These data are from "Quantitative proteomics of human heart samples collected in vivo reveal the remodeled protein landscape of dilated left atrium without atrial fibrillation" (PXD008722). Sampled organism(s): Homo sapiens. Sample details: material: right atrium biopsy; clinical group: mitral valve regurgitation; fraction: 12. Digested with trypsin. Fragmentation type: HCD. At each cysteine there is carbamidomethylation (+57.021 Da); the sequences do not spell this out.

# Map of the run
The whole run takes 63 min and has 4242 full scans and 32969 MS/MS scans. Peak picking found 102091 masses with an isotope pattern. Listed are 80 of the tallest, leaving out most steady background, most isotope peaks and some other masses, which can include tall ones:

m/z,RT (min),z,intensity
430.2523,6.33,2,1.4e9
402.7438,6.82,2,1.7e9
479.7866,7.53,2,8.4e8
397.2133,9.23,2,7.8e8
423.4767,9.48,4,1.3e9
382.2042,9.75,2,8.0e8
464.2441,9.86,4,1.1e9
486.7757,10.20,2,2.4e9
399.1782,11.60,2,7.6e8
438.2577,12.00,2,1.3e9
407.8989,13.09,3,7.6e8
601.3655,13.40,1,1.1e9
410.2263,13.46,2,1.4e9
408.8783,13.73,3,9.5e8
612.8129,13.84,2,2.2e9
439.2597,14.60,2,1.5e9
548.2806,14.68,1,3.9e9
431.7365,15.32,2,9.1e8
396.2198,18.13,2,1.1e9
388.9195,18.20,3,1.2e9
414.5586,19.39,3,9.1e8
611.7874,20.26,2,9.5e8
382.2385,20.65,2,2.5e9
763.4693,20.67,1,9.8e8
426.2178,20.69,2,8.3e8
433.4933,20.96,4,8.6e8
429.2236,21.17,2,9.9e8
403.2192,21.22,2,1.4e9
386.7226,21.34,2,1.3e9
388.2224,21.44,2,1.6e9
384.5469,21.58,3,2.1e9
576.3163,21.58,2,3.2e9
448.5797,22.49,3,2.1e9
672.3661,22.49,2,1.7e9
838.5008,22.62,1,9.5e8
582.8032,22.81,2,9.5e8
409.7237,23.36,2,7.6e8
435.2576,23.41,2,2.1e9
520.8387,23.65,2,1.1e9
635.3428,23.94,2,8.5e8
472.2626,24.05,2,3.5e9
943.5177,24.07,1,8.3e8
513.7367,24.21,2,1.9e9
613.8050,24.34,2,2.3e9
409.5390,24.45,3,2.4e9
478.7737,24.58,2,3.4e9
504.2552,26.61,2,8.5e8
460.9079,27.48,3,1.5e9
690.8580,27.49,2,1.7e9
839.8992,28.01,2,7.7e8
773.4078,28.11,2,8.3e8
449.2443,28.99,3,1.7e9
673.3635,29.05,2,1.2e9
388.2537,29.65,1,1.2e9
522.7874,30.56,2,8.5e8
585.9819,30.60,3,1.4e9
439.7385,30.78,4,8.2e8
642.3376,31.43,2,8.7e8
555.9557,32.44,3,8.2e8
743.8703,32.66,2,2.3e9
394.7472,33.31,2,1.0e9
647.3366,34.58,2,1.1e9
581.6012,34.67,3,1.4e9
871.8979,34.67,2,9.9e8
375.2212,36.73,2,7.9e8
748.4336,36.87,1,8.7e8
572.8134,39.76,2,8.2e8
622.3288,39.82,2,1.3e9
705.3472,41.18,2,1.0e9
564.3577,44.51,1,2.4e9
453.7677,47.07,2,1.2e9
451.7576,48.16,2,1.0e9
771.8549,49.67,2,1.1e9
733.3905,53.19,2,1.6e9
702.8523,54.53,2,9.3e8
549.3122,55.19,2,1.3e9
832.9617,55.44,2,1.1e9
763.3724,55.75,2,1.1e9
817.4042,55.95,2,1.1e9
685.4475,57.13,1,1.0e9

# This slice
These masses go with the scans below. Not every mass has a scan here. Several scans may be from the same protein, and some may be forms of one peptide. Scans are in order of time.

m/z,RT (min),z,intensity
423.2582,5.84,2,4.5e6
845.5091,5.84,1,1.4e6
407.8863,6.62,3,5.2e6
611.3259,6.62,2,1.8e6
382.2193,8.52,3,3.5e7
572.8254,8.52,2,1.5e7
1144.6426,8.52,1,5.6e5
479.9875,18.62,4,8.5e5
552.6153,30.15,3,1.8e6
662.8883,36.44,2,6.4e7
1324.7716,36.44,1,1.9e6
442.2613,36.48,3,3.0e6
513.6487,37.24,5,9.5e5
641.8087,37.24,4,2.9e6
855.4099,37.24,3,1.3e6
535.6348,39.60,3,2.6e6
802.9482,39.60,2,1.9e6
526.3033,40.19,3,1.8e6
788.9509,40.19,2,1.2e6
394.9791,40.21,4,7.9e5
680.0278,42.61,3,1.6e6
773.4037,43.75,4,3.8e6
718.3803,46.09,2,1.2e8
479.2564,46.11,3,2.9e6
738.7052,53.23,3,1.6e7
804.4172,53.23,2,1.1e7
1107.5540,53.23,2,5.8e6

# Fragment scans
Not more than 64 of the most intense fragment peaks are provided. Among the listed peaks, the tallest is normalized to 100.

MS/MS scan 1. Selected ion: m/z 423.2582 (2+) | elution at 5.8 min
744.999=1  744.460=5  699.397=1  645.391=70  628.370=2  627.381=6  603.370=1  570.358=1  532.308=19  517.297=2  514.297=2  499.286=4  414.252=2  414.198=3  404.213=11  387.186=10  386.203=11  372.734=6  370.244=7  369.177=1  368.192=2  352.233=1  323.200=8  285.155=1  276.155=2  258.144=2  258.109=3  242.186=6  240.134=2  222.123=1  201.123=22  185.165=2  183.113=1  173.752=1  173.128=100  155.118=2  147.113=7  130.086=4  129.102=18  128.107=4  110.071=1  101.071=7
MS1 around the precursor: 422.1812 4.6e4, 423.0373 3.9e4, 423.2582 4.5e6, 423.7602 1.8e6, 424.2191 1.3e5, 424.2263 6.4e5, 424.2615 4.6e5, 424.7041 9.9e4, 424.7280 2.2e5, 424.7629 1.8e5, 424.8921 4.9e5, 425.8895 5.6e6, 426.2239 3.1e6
What it could be:
1) TVLKQEK: almost certain, 99%
Peak labels: y1 at 147.113 | y2 at 276.155 | y3 at 404.213 | y4 at 532.308 | y5 at 645.391 | y5^2+ at 323.200 | y6 at 744.460 | y6^2+ at 372.734 | b2 at 201.123 | b5 at 570.358 | b6 at 699.397 | y1-H2O at 129.102 | y1-NH3 at 130.086 | y2-H2O at 258.144 | y3-H2O at 386.203 | y3-NH3 at 387.186 | y4-H2O at 514.297 | y5-H2O at 627.381 | y5-NH3 at 628.370 | b2-H2O at 183.113 | a2 at 173.128 | p-H2O^2+ at 414.252 | internal LK at 242.186 | internal QE at 258.109 | internal LKQ at 370.244 | internal LKQE at 499.286 | imm Q at 101.071

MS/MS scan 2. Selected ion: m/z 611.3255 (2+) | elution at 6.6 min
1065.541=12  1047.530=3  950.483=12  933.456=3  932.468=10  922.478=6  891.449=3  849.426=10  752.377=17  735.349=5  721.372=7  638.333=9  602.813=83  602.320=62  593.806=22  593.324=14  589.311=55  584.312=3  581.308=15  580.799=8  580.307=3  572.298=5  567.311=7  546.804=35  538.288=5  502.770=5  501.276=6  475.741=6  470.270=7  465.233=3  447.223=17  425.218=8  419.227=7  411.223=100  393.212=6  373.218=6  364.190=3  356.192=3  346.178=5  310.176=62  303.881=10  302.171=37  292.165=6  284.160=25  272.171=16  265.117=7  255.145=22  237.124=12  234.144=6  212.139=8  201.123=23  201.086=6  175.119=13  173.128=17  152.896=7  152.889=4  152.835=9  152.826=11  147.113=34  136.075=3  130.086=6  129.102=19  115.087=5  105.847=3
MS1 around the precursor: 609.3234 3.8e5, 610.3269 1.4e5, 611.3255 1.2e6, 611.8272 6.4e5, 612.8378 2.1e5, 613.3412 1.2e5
What it could be:
1) EALRNHQTPR: almost certain, 99%
Peak labels: y1 at 175.119 | y2 at 272.171 | y3 at 373.218 | y4 at 501.276 | y5 at 638.333 | y6 at 752.377 | y9^2+ at 546.804 | b2 at 201.086 | b4 at 470.270 | b5 at 584.312 | b6 at 721.372 | b7 at 849.426 | b7^2+ at 425.218 | b8 at 950.483 | b8^2+ at 475.741 | b9 at 1047.530 | y2-NH3 at 255.145 | y3-NH3 at 356.192 | y6-NH3 at 735.349 | y7-NH3 at 891.449 | y8-NH3^2+ at 502.770 | y9-NH3^2+ at 538.288 | b8-H2O at 932.468 | b8-NH3 at 933.456 | a8 at 922.478 | p-H2O^2+ at 602.320 | p-NH3^2+ at 602.813

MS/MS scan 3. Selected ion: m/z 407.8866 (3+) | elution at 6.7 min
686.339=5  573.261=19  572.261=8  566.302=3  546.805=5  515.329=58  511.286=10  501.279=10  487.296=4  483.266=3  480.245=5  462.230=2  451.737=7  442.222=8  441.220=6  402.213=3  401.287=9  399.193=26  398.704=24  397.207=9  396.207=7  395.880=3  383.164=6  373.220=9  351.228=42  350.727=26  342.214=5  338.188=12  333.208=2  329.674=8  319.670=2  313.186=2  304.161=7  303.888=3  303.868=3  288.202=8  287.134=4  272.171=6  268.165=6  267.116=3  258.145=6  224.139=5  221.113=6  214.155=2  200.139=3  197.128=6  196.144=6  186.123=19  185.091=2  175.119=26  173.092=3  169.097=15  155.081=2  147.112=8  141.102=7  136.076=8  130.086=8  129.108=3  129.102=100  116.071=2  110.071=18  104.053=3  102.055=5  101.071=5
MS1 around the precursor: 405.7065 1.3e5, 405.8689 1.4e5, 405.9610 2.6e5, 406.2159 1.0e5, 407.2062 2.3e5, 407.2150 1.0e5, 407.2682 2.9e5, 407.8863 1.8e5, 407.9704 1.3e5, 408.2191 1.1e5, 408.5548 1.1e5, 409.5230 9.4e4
Same neutral mass as scan 2, at another charge and at about the same time. Shared peaks include that scan's y1, y2, y3, y4 and y9^2+.
What it could be:
1) EALRNHQTPR: almost certain, 99%
Peak labels: y1 at 175.119 | y2 at 272.171 | y3 at 373.220 | y4 at 501.279 | y5^2+ at 319.670 | y8^2+ at 511.286 | y9^2+ at 546.805 | y4-H2O at 483.266 | b5-H2O at 566.302 | a1 at 102.055 | a2 at 173.092 | p-NH3^3+ at 402.213 | imm Q at 101.071 | imm H at 110.071

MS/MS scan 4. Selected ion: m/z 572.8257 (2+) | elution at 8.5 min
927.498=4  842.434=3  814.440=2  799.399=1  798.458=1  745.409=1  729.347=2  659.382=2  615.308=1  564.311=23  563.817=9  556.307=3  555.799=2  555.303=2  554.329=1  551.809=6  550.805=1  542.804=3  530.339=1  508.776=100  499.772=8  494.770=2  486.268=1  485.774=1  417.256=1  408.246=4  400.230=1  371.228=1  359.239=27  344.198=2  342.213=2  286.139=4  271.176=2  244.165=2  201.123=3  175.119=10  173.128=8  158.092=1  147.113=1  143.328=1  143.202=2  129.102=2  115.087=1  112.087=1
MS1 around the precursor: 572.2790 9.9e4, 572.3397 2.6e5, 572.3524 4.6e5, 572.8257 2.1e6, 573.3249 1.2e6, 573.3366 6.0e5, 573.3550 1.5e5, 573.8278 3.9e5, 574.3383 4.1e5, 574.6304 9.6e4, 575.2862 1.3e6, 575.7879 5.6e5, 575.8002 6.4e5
What it could be:
1) SLERENIRK: almost certain, 99%
Peak labels: y1 at 147.113 | y4 at 530.339 | y5 at 659.382 | y6^2+ at 408.246 | b2 at 201.123 | b4 at 486.268 | b5 at 615.308 | b6 at 729.347 | b7 at 842.434 | b8^2+ at 499.772 | y1-H2O at 129.102 | y6-NH3 at 798.458 | y7-NH3 at 927.498 | a2 at 173.128 | a7 at 814.440 | p-H2O^2+ at 563.817 | p-NH3^2+ at 564.311 | imm R-NH3 at 112.087

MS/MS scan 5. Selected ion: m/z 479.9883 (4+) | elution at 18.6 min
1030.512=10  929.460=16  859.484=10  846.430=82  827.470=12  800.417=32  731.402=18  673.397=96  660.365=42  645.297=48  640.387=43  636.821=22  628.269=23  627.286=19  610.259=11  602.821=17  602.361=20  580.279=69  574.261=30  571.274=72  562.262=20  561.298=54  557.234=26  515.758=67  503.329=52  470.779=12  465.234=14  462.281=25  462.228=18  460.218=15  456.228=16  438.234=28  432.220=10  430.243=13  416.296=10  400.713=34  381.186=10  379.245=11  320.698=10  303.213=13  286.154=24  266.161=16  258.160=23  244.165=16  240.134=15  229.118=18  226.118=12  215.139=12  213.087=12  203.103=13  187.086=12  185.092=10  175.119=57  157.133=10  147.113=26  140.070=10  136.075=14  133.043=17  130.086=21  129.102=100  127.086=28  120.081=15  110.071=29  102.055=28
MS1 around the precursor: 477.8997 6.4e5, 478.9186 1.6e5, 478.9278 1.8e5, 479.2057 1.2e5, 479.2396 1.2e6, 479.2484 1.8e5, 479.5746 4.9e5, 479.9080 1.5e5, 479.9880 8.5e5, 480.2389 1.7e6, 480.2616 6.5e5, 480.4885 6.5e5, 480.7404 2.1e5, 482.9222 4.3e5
What it could be:
1) KEW[+15.9949]NALETECHSLKR: more likely than not, 75%
Peak labels: y1 at 175.119 | y2 at 303.213 | y3 at 416.296 | y4 at 503.329 | y5 at 640.387 | y5^2+ at 320.698 | y6 at 800.417 | y6^2+ at 400.713 | y7 at 929.460 | y7^2+ at 465.234 | y8 at 1030.512 | y8^2+ at 515.758 | y9^2+ at 580.279 | y10^2+ at 636.821 | b3 at 460.218 | b4 at 574.261 | b5 at 645.297 | y7-H2O^2+ at 456.228 | y9-H2O^2+ at 571.274 | b2-H2O at 240.134 | b4-NH3 at 557.234 | b5-H2O at 627.286 | b5-NH3 at 628.269 | a3 at 432.220 | imm E at 102.055 | imm H at 110.071 | imm C(cam) at 133.043

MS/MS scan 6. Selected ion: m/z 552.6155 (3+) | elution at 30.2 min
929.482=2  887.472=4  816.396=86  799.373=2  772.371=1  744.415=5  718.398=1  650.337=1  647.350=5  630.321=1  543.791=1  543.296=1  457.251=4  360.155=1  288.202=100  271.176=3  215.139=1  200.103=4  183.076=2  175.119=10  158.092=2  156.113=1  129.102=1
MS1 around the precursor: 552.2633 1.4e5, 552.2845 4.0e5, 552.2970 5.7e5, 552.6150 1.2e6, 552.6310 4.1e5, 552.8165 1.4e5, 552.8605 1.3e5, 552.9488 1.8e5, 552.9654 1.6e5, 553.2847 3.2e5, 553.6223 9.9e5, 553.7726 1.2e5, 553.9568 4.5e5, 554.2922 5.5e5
What it could be:
1) LSEGLEGTKYSNVMK: about even, 60%
Peak labels: y1-H2O at 129.102

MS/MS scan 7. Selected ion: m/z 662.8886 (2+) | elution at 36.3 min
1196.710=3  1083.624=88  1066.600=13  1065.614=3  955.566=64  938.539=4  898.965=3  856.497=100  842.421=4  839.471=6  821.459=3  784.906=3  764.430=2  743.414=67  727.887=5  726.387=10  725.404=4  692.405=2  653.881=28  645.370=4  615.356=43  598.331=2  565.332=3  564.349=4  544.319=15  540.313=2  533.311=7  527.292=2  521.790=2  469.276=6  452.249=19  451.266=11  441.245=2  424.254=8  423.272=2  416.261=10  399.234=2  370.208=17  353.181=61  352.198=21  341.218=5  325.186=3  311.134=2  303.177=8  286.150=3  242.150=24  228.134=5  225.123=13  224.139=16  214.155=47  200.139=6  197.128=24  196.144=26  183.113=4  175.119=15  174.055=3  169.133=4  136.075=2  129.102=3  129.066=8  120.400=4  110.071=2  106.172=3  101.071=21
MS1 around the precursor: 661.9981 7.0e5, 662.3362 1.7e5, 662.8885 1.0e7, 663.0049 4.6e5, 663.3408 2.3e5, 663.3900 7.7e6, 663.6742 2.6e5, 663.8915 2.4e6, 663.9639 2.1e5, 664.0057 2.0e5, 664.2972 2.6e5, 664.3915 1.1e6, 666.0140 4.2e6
What it could be:
1) QIQVLQAQLQR: almost certain, 99%
Peak labels: y1 at 175.119 | y2 at 303.177 | y3 at 416.261 | y4 at 544.319 | y5 at 615.356 | y6 at 743.414 | y7 at 856.497 | y8 at 955.566 | y9 at 1083.624 | y10 at 1196.710 | b2 at 242.150 | b3 at 370.208 | b4 at 469.276 | y2-NH3 at 286.150 | y3-NH3 at 399.234 | y4-NH3 at 527.292 | y5-NH3 at 598.331 | y6-NH3 at 726.387 | y7-NH3 at 839.471 | y8-NH3 at 938.539 | y9-NH3 at 1066.600 | b2-H2O at 224.139 | b2-NH3 at 225.123 | b3-H2O at 352.198 | b3-NH3 at 353.181 | b4-H2O at 451.266 | b4-NH3 at 452.249 | b5-H2O at 564.349 | b5-NH3 at 565.332 | b6-H2O at 692.405 | b7-NH3 at 764.430 | a1 at 101.071 | a2 at 214.155 | p-H2O^2+ at 653.881 | internal QV-CO at 200.139 | internal QV at 228.134 | internal IQV at 341.218 | internal LQAQ at 441.245

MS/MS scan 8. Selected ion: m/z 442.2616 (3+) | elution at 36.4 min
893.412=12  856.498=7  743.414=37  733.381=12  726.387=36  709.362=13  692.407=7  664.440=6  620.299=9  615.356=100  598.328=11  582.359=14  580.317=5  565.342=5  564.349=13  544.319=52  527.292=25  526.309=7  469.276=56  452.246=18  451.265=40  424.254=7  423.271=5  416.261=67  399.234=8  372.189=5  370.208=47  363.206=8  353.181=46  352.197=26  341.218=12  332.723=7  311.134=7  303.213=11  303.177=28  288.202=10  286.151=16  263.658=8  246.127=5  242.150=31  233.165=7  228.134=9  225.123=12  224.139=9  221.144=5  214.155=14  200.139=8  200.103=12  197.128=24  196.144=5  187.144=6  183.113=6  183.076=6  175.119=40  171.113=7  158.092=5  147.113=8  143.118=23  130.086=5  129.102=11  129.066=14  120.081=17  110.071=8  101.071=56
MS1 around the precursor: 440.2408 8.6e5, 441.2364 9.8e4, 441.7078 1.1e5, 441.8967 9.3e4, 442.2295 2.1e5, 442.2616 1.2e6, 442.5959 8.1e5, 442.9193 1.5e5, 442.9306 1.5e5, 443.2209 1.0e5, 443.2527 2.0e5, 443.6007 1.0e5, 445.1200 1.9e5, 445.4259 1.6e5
The same neutral mass as scan 7, in a different charge state and at about the same time. Shared peaks include that scan's b4, y1, y2, y3, y4, y5, y6 and y7.
What it could be:
1) QIQVLQAQLQR: almost certain, 99%
Peak labels: y1 at 175.119 | y2 at 303.177 | y3 at 416.261 | y4 at 544.319 | y5 at 615.356 | y6 at 743.414 | y7 at 856.498 | b2 at 242.150 | b3 at 370.208 | b4 at 469.276 | b5 at 582.359 | y1-NH3 at 158.092 | y2-NH3 at 286.151 | y3-NH3 at 399.234 | y4-H2O at 526.309 | y4-NH3 at 527.292 | y5-NH3 at 598.328 | y6-NH3 at 726.387 | b2-H2O at 224.139 | b2-NH3 at 225.123 | b3-H2O at 352.197 | b3-NH3 at 353.181 | b4-H2O at 451.265 | b4-NH3 at 452.246 | b5-H2O at 564.349 | b6-H2O at 692.407 | a1 at 101.071 | a2 at 214.155 | internal QA at 200.103 | internal QV-CO at 200.139 | internal QV at 228.134 | internal IQV at 341.218

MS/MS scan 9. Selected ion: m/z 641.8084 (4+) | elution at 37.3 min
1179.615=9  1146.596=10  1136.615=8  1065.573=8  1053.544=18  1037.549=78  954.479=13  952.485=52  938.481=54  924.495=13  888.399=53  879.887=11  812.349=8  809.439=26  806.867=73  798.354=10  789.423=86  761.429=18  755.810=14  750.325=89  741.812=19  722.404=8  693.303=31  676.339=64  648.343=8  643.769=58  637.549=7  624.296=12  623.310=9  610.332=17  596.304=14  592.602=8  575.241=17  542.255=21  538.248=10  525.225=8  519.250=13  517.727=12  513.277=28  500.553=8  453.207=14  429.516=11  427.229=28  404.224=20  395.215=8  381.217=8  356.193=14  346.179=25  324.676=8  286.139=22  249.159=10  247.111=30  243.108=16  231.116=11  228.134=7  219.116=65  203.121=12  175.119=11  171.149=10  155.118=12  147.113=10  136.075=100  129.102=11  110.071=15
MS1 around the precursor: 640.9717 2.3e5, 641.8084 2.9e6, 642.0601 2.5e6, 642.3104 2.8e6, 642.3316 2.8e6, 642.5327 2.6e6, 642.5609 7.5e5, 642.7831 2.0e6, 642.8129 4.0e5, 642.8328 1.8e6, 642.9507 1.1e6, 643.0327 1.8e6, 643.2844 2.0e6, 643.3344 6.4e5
What it could be:
1) GRGLEYLYLNVHDEDRDDQTR: almost certain, 99%
Peak labels: y1 at 175.119 | y3 at 404.224 | y4 at 519.250 | y7^2+ at 453.207 | y8^2+ at 517.727 | y9^2+ at 575.241 | y10^2+ at 643.769 | y10^3+ at 429.516 | y11^2+ at 693.303 | y12^2+ at 750.325 | y12^3+ at 500.553 | y13^2+ at 806.867 | y13^3+ at 538.248 | y14^2+ at 888.399 | y14^3+ at 592.602 | b5 at 513.277 | b6 at 676.339 | b7 at 789.423 | b7^2+ at 395.215 | b8 at 952.485 | b9 at 1065.573 | b10 at 1179.615 | y12-NH3^2+ at 741.812 | y13-NH3^2+ at 798.354 | y14-NH3^2+ at 879.887 | a6 at 648.343 | a7 at 761.429 | a8 at 924.495 | p-NH3^4+ at 637.549 | internal LN at 228.134 | imm H at 110.071 | imm Y at 136.075
Probable co-eluting peptide: M[+15.9949]VVESAYEVIK, 2+, precursor 642.33. Ions: y1 at 147.113 | b2 at 247.111 | b3 at 346.179 | y6 at 722.404 | y7 at 809.439 | y8 at 938.481 | y9 at 1037.549 | y10 at 1136.615

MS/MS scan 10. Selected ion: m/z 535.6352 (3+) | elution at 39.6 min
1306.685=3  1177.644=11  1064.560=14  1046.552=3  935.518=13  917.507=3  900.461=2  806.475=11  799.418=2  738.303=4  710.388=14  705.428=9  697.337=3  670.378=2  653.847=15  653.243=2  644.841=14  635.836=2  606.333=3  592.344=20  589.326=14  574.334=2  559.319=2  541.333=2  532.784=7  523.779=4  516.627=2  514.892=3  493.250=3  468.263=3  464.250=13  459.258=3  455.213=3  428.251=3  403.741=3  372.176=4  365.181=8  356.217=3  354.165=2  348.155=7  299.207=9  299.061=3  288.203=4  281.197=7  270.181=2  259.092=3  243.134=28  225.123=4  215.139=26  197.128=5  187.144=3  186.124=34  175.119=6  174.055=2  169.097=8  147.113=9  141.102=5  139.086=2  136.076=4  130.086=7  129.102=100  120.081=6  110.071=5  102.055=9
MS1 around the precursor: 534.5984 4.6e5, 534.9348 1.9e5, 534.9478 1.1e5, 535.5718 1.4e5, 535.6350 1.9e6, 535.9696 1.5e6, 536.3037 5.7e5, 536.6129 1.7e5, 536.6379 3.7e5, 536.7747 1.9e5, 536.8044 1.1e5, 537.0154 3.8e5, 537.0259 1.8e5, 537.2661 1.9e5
What it could be:
1) GKIELEETIKVW[+31.9898]K: highly likely, 90%
Peak labels: y1 at 147.113 | y2 at 365.181 | y3 at 464.250 | y4 at 592.344 | y5 at 705.428 | y6 at 806.475 | y6^2+ at 403.741 | y7 at 935.518 | y7^2+ at 468.263 | y8 at 1064.560 | y8^2+ at 532.784 | y9 at 1177.644 | y9^2+ at 589.326 | y10 at 1306.685 | y10^2+ at 653.847 | y11^2+ at 710.388 | y12^3+ at 516.627 | b2 at 186.124 | b3 at 299.207 | b4 at 428.251 | b5 at 541.333 | b6 at 670.378 | b7 at 799.418 | b8 at 900.461 | y1-H2O at 129.102 | y1-NH3 at 130.086 | y2-NH3 at 348.155 | y4-H2O at 574.334 | y7-H2O at 917.507 | y7-H2O^2+ at 459.258 | y8-H2O at 1046.552 | y8-H2O^2+ at 523.779 | y10-H2O^2+ at 644.841 | b2-NH3 at 169.097 | b3-H2O at 281.197 | b3-H2O^2+ at 141.102 | internal TI-CO at 187.144 | internal TI-H2O at 197.128 | internal TI at 215.139 | internal IE-H2O at 225.123 | internal IE at 243.134 | internal EE at 259.092 | internal ELE-H2O at 354.165 | internal IEL at 356.217 | internal ELE at 372.176 | internal IKVW[+31.9898] at 559.319 | imm E at 102.055

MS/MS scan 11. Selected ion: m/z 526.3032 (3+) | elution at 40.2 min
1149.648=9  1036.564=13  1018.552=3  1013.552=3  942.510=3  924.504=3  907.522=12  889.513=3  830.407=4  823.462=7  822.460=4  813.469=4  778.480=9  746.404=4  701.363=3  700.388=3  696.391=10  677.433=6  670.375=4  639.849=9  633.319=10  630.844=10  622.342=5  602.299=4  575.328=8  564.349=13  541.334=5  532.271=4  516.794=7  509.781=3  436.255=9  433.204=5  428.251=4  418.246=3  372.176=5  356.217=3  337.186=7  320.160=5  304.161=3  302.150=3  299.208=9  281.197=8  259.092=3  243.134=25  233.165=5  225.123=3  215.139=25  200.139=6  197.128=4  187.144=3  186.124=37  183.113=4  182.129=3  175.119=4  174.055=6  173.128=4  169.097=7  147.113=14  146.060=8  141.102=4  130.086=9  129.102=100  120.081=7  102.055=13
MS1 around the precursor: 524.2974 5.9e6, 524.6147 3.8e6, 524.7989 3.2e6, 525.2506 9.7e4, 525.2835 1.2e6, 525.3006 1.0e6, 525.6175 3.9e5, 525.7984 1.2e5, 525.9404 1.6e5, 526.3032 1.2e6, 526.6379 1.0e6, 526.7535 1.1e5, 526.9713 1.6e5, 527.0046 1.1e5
Against scan 10, this peptide measures about 28.00 Da lighter. Recurring here: scan 10's b2, b3, b4, b5, b6 and y1. Shifted by that mass: that scan's y2 to 337.186, y3 to 436.255, y4 to 564.349, y5 to 677.433, y6 to 778.480.
What it could be:
1) GKIELEETIKVW[+3.9949]K: highly likely, 90%
Peak labels: y1 at 147.113 | y2 at 337.186 | y2^2+ at 169.097 | y3 at 436.255 | y4 at 564.349 | y5 at 677.433 | y6 at 778.480 | y7 at 907.522 | y8 at 1036.564 | y9 at 1149.648 | y9^2+ at 575.328 | y10^2+ at 639.849 | y11^2+ at 696.391 | b2 at 186.124 | b3 at 299.208 | b4 at 428.251 | b5 at 541.334 | b6 at 670.375 | b9 at 1013.552 | y1-H2O at 129.102 | y1-NH3 at 130.086 | y2-NH3 at 320.160 | y3-H2O at 418.246 | y7-H2O at 889.513 | y8-H2O at 1018.552 | y8-H2O^2+ at 509.781 | y10-H2O^2+ at 630.844 | b3-H2O at 281.197 | b3-H2O^2+ at 141.102 | internal TI-CO at 187.144 | internal TI-H2O at 197.128 | internal TI at 215.139 | internal IE-H2O at 225.123 | internal IE at 243.134 | internal EE at 259.092 | internal IEL at 356.217 | internal ELE at 372.176 | imm E at 102.055

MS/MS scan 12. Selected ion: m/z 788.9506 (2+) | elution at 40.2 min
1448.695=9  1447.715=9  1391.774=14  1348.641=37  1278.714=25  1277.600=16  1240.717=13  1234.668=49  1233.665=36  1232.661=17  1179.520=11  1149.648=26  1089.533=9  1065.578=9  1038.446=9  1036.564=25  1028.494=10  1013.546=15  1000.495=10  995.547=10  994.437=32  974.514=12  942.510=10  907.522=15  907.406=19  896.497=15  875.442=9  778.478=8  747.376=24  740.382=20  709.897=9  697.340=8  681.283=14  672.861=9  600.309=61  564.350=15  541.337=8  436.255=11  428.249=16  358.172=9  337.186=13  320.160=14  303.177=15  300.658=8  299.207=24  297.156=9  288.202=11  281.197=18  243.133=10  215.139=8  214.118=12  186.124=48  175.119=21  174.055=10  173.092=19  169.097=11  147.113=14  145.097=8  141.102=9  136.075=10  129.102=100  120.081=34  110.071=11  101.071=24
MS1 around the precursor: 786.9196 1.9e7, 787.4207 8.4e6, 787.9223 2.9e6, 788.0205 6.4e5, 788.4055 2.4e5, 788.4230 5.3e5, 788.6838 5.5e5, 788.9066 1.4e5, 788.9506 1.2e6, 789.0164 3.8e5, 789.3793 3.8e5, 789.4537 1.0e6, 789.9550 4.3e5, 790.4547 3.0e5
Same neutral mass as scan 11, in a different charge state and at about the same time. Shared peaks include that scan's y1, y2, y3, y4, y6, y7, y8 and y9.
What it could be:
1) GKIELEETIKVW[+3.9949]K: highly likely, 90%
Peak labels: y1 at 147.113 | y2 at 337.186 | y3 at 436.255 | y4 at 564.350 | y6 at 778.478 | y7 at 907.522 | y8 at 1036.564 | y9 at 1149.648 | y11 at 1391.774 | b2 at 186.124 | b3 at 299.207 | b4 at 428.249 | b5 at 541.337 | b9 at 1013.546 | b11 at 1240.717 | y1-H2O at 129.102 | y2-NH3 at 320.160 | b2-NH3 at 169.097 | b3-H2O at 281.197 | b9-H2O at 995.547

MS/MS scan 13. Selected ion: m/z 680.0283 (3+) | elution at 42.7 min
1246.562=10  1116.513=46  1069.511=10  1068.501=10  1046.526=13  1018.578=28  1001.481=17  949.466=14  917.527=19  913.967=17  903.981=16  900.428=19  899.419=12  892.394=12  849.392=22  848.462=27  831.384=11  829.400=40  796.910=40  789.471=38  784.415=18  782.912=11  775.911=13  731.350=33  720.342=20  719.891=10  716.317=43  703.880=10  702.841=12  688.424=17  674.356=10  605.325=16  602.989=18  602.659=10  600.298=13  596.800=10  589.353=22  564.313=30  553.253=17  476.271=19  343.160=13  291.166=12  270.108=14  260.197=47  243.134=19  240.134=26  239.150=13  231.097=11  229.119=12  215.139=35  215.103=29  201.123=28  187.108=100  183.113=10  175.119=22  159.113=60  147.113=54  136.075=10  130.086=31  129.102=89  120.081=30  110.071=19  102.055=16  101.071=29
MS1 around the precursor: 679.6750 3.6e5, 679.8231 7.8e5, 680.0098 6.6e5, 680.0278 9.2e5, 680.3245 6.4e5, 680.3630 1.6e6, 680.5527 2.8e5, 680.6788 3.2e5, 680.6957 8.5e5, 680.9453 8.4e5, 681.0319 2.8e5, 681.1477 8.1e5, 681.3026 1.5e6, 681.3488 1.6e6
What it could be:
1) DVQKEYEKTQTVLSELK: almost certain, 99%
Peak labels: y1 at 147.113 | y2 at 260.197 | y4 at 476.271 | y5 at 589.353 | y6 at 688.424 | y7 at 789.471 | y8 at 917.527 | y9 at 1018.578 | y12^2+ at 719.891 | y13^2+ at 784.415 | y14^2+ at 848.462 | b2 at 215.103 | b3 at 343.160 | b5 at 600.298 | y1-H2O at 129.102 | y1-NH3 at 130.086 | y15-NH3^2+ at 903.981 | a2 at 187.108 | p-NH3^3+ at 674.356 | imm Q at 101.071 | imm E at 102.055 | imm Y at 136.075

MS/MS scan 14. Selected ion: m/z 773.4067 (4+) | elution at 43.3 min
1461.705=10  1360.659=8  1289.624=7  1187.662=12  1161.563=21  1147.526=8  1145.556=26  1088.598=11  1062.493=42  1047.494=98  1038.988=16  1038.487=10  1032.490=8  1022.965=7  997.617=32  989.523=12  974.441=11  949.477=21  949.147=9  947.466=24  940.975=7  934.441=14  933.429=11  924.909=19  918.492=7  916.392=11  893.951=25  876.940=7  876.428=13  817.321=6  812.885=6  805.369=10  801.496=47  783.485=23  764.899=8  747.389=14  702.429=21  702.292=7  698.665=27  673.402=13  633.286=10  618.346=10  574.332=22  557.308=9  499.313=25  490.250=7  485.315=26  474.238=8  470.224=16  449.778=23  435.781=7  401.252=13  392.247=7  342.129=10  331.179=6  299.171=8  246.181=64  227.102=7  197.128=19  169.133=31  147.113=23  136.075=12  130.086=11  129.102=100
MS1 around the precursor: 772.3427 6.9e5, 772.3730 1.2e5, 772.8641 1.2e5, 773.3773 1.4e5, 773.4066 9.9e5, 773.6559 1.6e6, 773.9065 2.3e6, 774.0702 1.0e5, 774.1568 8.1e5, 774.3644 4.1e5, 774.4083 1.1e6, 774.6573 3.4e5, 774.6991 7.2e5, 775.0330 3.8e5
What it could be: not identified

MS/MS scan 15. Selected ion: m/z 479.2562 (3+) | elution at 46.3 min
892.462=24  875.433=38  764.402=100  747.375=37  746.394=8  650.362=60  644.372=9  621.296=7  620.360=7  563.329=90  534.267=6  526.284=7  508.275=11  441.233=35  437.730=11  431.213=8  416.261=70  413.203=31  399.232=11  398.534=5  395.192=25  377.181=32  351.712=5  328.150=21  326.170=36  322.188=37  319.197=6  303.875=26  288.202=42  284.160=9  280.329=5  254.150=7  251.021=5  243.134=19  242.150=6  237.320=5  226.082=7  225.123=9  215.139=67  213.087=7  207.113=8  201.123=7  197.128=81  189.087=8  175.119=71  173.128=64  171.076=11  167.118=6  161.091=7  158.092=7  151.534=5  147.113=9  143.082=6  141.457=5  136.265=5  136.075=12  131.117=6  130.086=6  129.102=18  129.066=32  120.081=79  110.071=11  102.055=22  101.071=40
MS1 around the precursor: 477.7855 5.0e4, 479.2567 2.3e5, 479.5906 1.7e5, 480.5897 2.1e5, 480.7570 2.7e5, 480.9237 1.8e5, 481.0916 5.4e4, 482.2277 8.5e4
What it could be:
1) EITSLQNSFQLR: almost certain, 99%
Peak labels: y1 at 175.119 | y2 at 288.202 | y3 at 416.261 | y4 at 563.329 | y5 at 650.362 | y6 at 764.402 | y7 at 892.462 | b2 at 243.134 | b4 at 431.213 | y1-NH3 at 158.092 | y3-NH3 at 399.232 | y6-H2O at 746.394 | y6-NH3 at 747.375 | y7-NH3 at 875.433 | y7-H2O^2+ at 437.730 | b2-H2O at 225.123 | b3-H2O at 326.170 | b4-H2O at 413.203 | b5-H2O at 526.284 | a1 at 102.055 | a2 at 215.139 | internal TS-CO at 161.091 | internal TS-H2O at 171.076 | internal SL-CO at 173.128 | internal TS at 189.087 | internal SL at 201.123 | internal LQ at 242.150 | imm Q at 101.071 | imm F at 120.081

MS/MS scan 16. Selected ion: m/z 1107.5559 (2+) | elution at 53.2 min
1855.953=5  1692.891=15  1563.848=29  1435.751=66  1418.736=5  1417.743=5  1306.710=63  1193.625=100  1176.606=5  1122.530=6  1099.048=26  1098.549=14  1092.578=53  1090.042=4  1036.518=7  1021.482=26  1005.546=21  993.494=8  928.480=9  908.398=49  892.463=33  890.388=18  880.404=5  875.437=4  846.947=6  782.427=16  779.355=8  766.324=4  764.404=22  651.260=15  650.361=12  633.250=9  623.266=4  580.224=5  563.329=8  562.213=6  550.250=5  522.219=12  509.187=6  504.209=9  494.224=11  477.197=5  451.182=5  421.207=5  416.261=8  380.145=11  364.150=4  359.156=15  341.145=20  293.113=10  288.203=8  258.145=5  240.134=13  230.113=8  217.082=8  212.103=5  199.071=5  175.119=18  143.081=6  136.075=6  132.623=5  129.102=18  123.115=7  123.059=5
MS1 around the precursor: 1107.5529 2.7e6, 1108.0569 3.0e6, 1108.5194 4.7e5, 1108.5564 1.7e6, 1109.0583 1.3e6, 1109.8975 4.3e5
Relative to scan 15, the neutral mass is about 778.35 Da heavier. Shared peaks include scan 15's y1, y2, y3, y4, y5, y6 and y7. Moved by the same mass: that scan's b2 to 1021.482 (b9 here).
What it could be:
1) AASEYEKEITSLQNSFQLR: almost certain, 99%
Peak labels: y1 at 175.119 | y2 at 288.203 | y3 at 416.261 | y4 at 563.329 | y5 at 650.361 | y6 at 764.404 | y7 at 892.463 | y8 at 1005.546 | y9 at 1092.578 | y10 at 1193.625 | y11 at 1306.710 | y12 at 1435.751 | y13 at 1563.848 | y13^2+ at 782.427 | y14 at 1692.891 | y14^2+ at 846.947 | y15 at 1855.953 | y15^2+ at 928.480 | y17^2+ at 1036.518 | b2 at 143.081 | b3 at 230.113 | b4 at 359.156 | b5 at 522.219 | b6 at 651.260 | b7 at 779.355 | b8 at 908.398 | b9 at 1021.482 | b10 at 1122.530 | y7-NH3 at 875.437 | y10-NH3 at 1176.606 | y12-H2O at 1417.743 | y12-NH3 at 1418.736 | b3-H2O at 212.103 | b4-H2O at 341.145 | b5-H2O at 504.209 | b6-H2O at 633.250 | b8-H2O at 890.388 | a5 at 494.224 | a6 at 623.266 | a8 at 880.404 | a9 at 993.494 | p-H2O^2+ at 1098.549 | p-NH3^2+ at 1099.048 | internal SE-H2O at 199.071 | internal SE at 217.082 | internal EK-H2O at 240.134 | internal EK at 258.145 | internal EY at 293.113 | internal SEY at 380.145 | internal YEK at 421.207 | internal ASEY at 451.182 | internal SEYE at 509.187 | internal EYEK at 550.250 | imm Y at 136.075

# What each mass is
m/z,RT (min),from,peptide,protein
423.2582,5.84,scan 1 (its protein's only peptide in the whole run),TVLKQEK,SKIC3 (rests on one peptide)
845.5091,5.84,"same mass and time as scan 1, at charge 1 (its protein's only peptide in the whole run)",TVLKQEK,SKIC3 (rests on one peptide)
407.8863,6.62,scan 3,EALRNHQTPR,EARS2
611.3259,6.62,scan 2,EALRNHQTPR,EARS2
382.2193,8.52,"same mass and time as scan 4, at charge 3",SLERENIRK,FAM136A
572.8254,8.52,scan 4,SLERENIRK,FAM136A
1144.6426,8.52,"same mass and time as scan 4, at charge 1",SLERENIRK,FAM136A
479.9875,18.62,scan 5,KEW[+15.9949]NALETECHSLKR (uncertain),"SLMAP, if the peptide is right"
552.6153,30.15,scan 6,LSEGLEGTKYSNVMK (uncertain),"EARS2, if the peptide is right"
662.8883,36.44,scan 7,QIQVLQAQLQR,SLMAP
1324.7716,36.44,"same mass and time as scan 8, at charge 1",QIQVLQAQLQR,SLMAP
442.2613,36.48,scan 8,QIQVLQAQLQR,SLMAP
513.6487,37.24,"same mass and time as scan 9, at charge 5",GRGLEYLYLNVHDEDRDDQTR,DYNC1LI1
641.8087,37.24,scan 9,GRGLEYLYLNVHDEDRDDQTR,DYNC1LI1
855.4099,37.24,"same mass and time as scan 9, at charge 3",GRGLEYLYLNVHDEDRDDQTR,DYNC1LI1
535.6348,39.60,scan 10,GKIELEETIKVW[+31.9898]K,NDUFA6
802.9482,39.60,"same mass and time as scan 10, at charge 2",GKIELEETIKVW[+31.9898]K,NDUFA6
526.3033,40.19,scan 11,GKIELEETIKVW[+3.9949]K,NDUFA6
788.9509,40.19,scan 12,GKIELEETIKVW[+3.9949]K,NDUFA6
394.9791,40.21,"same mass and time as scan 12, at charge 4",GKIELEETIKVW[+3.9949]K,NDUFA6
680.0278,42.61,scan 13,DVQKEYEKTQTVLSELK,SLMAP
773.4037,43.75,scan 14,unlabelled,-
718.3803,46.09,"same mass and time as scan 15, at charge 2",EITSLQNSFQLR,SLMAP
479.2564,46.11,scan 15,EITSLQNSFQLR,SLMAP
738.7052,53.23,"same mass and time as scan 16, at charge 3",AASEYEKEITSLQNSFQLR,SLMAP
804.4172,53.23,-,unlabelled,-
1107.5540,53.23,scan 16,AASEYEKEITSLQNSFQLR,SLMAP

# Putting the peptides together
- Scans 7, 8, 13, 15 and 16: 4 peptides of Sarcolemmal membrane-associated protein (SLMAP, Q14BN4). These scans cover residues 544-554, 622-640 and 749-765 of its 828 residues. Scan 5 may belong here too.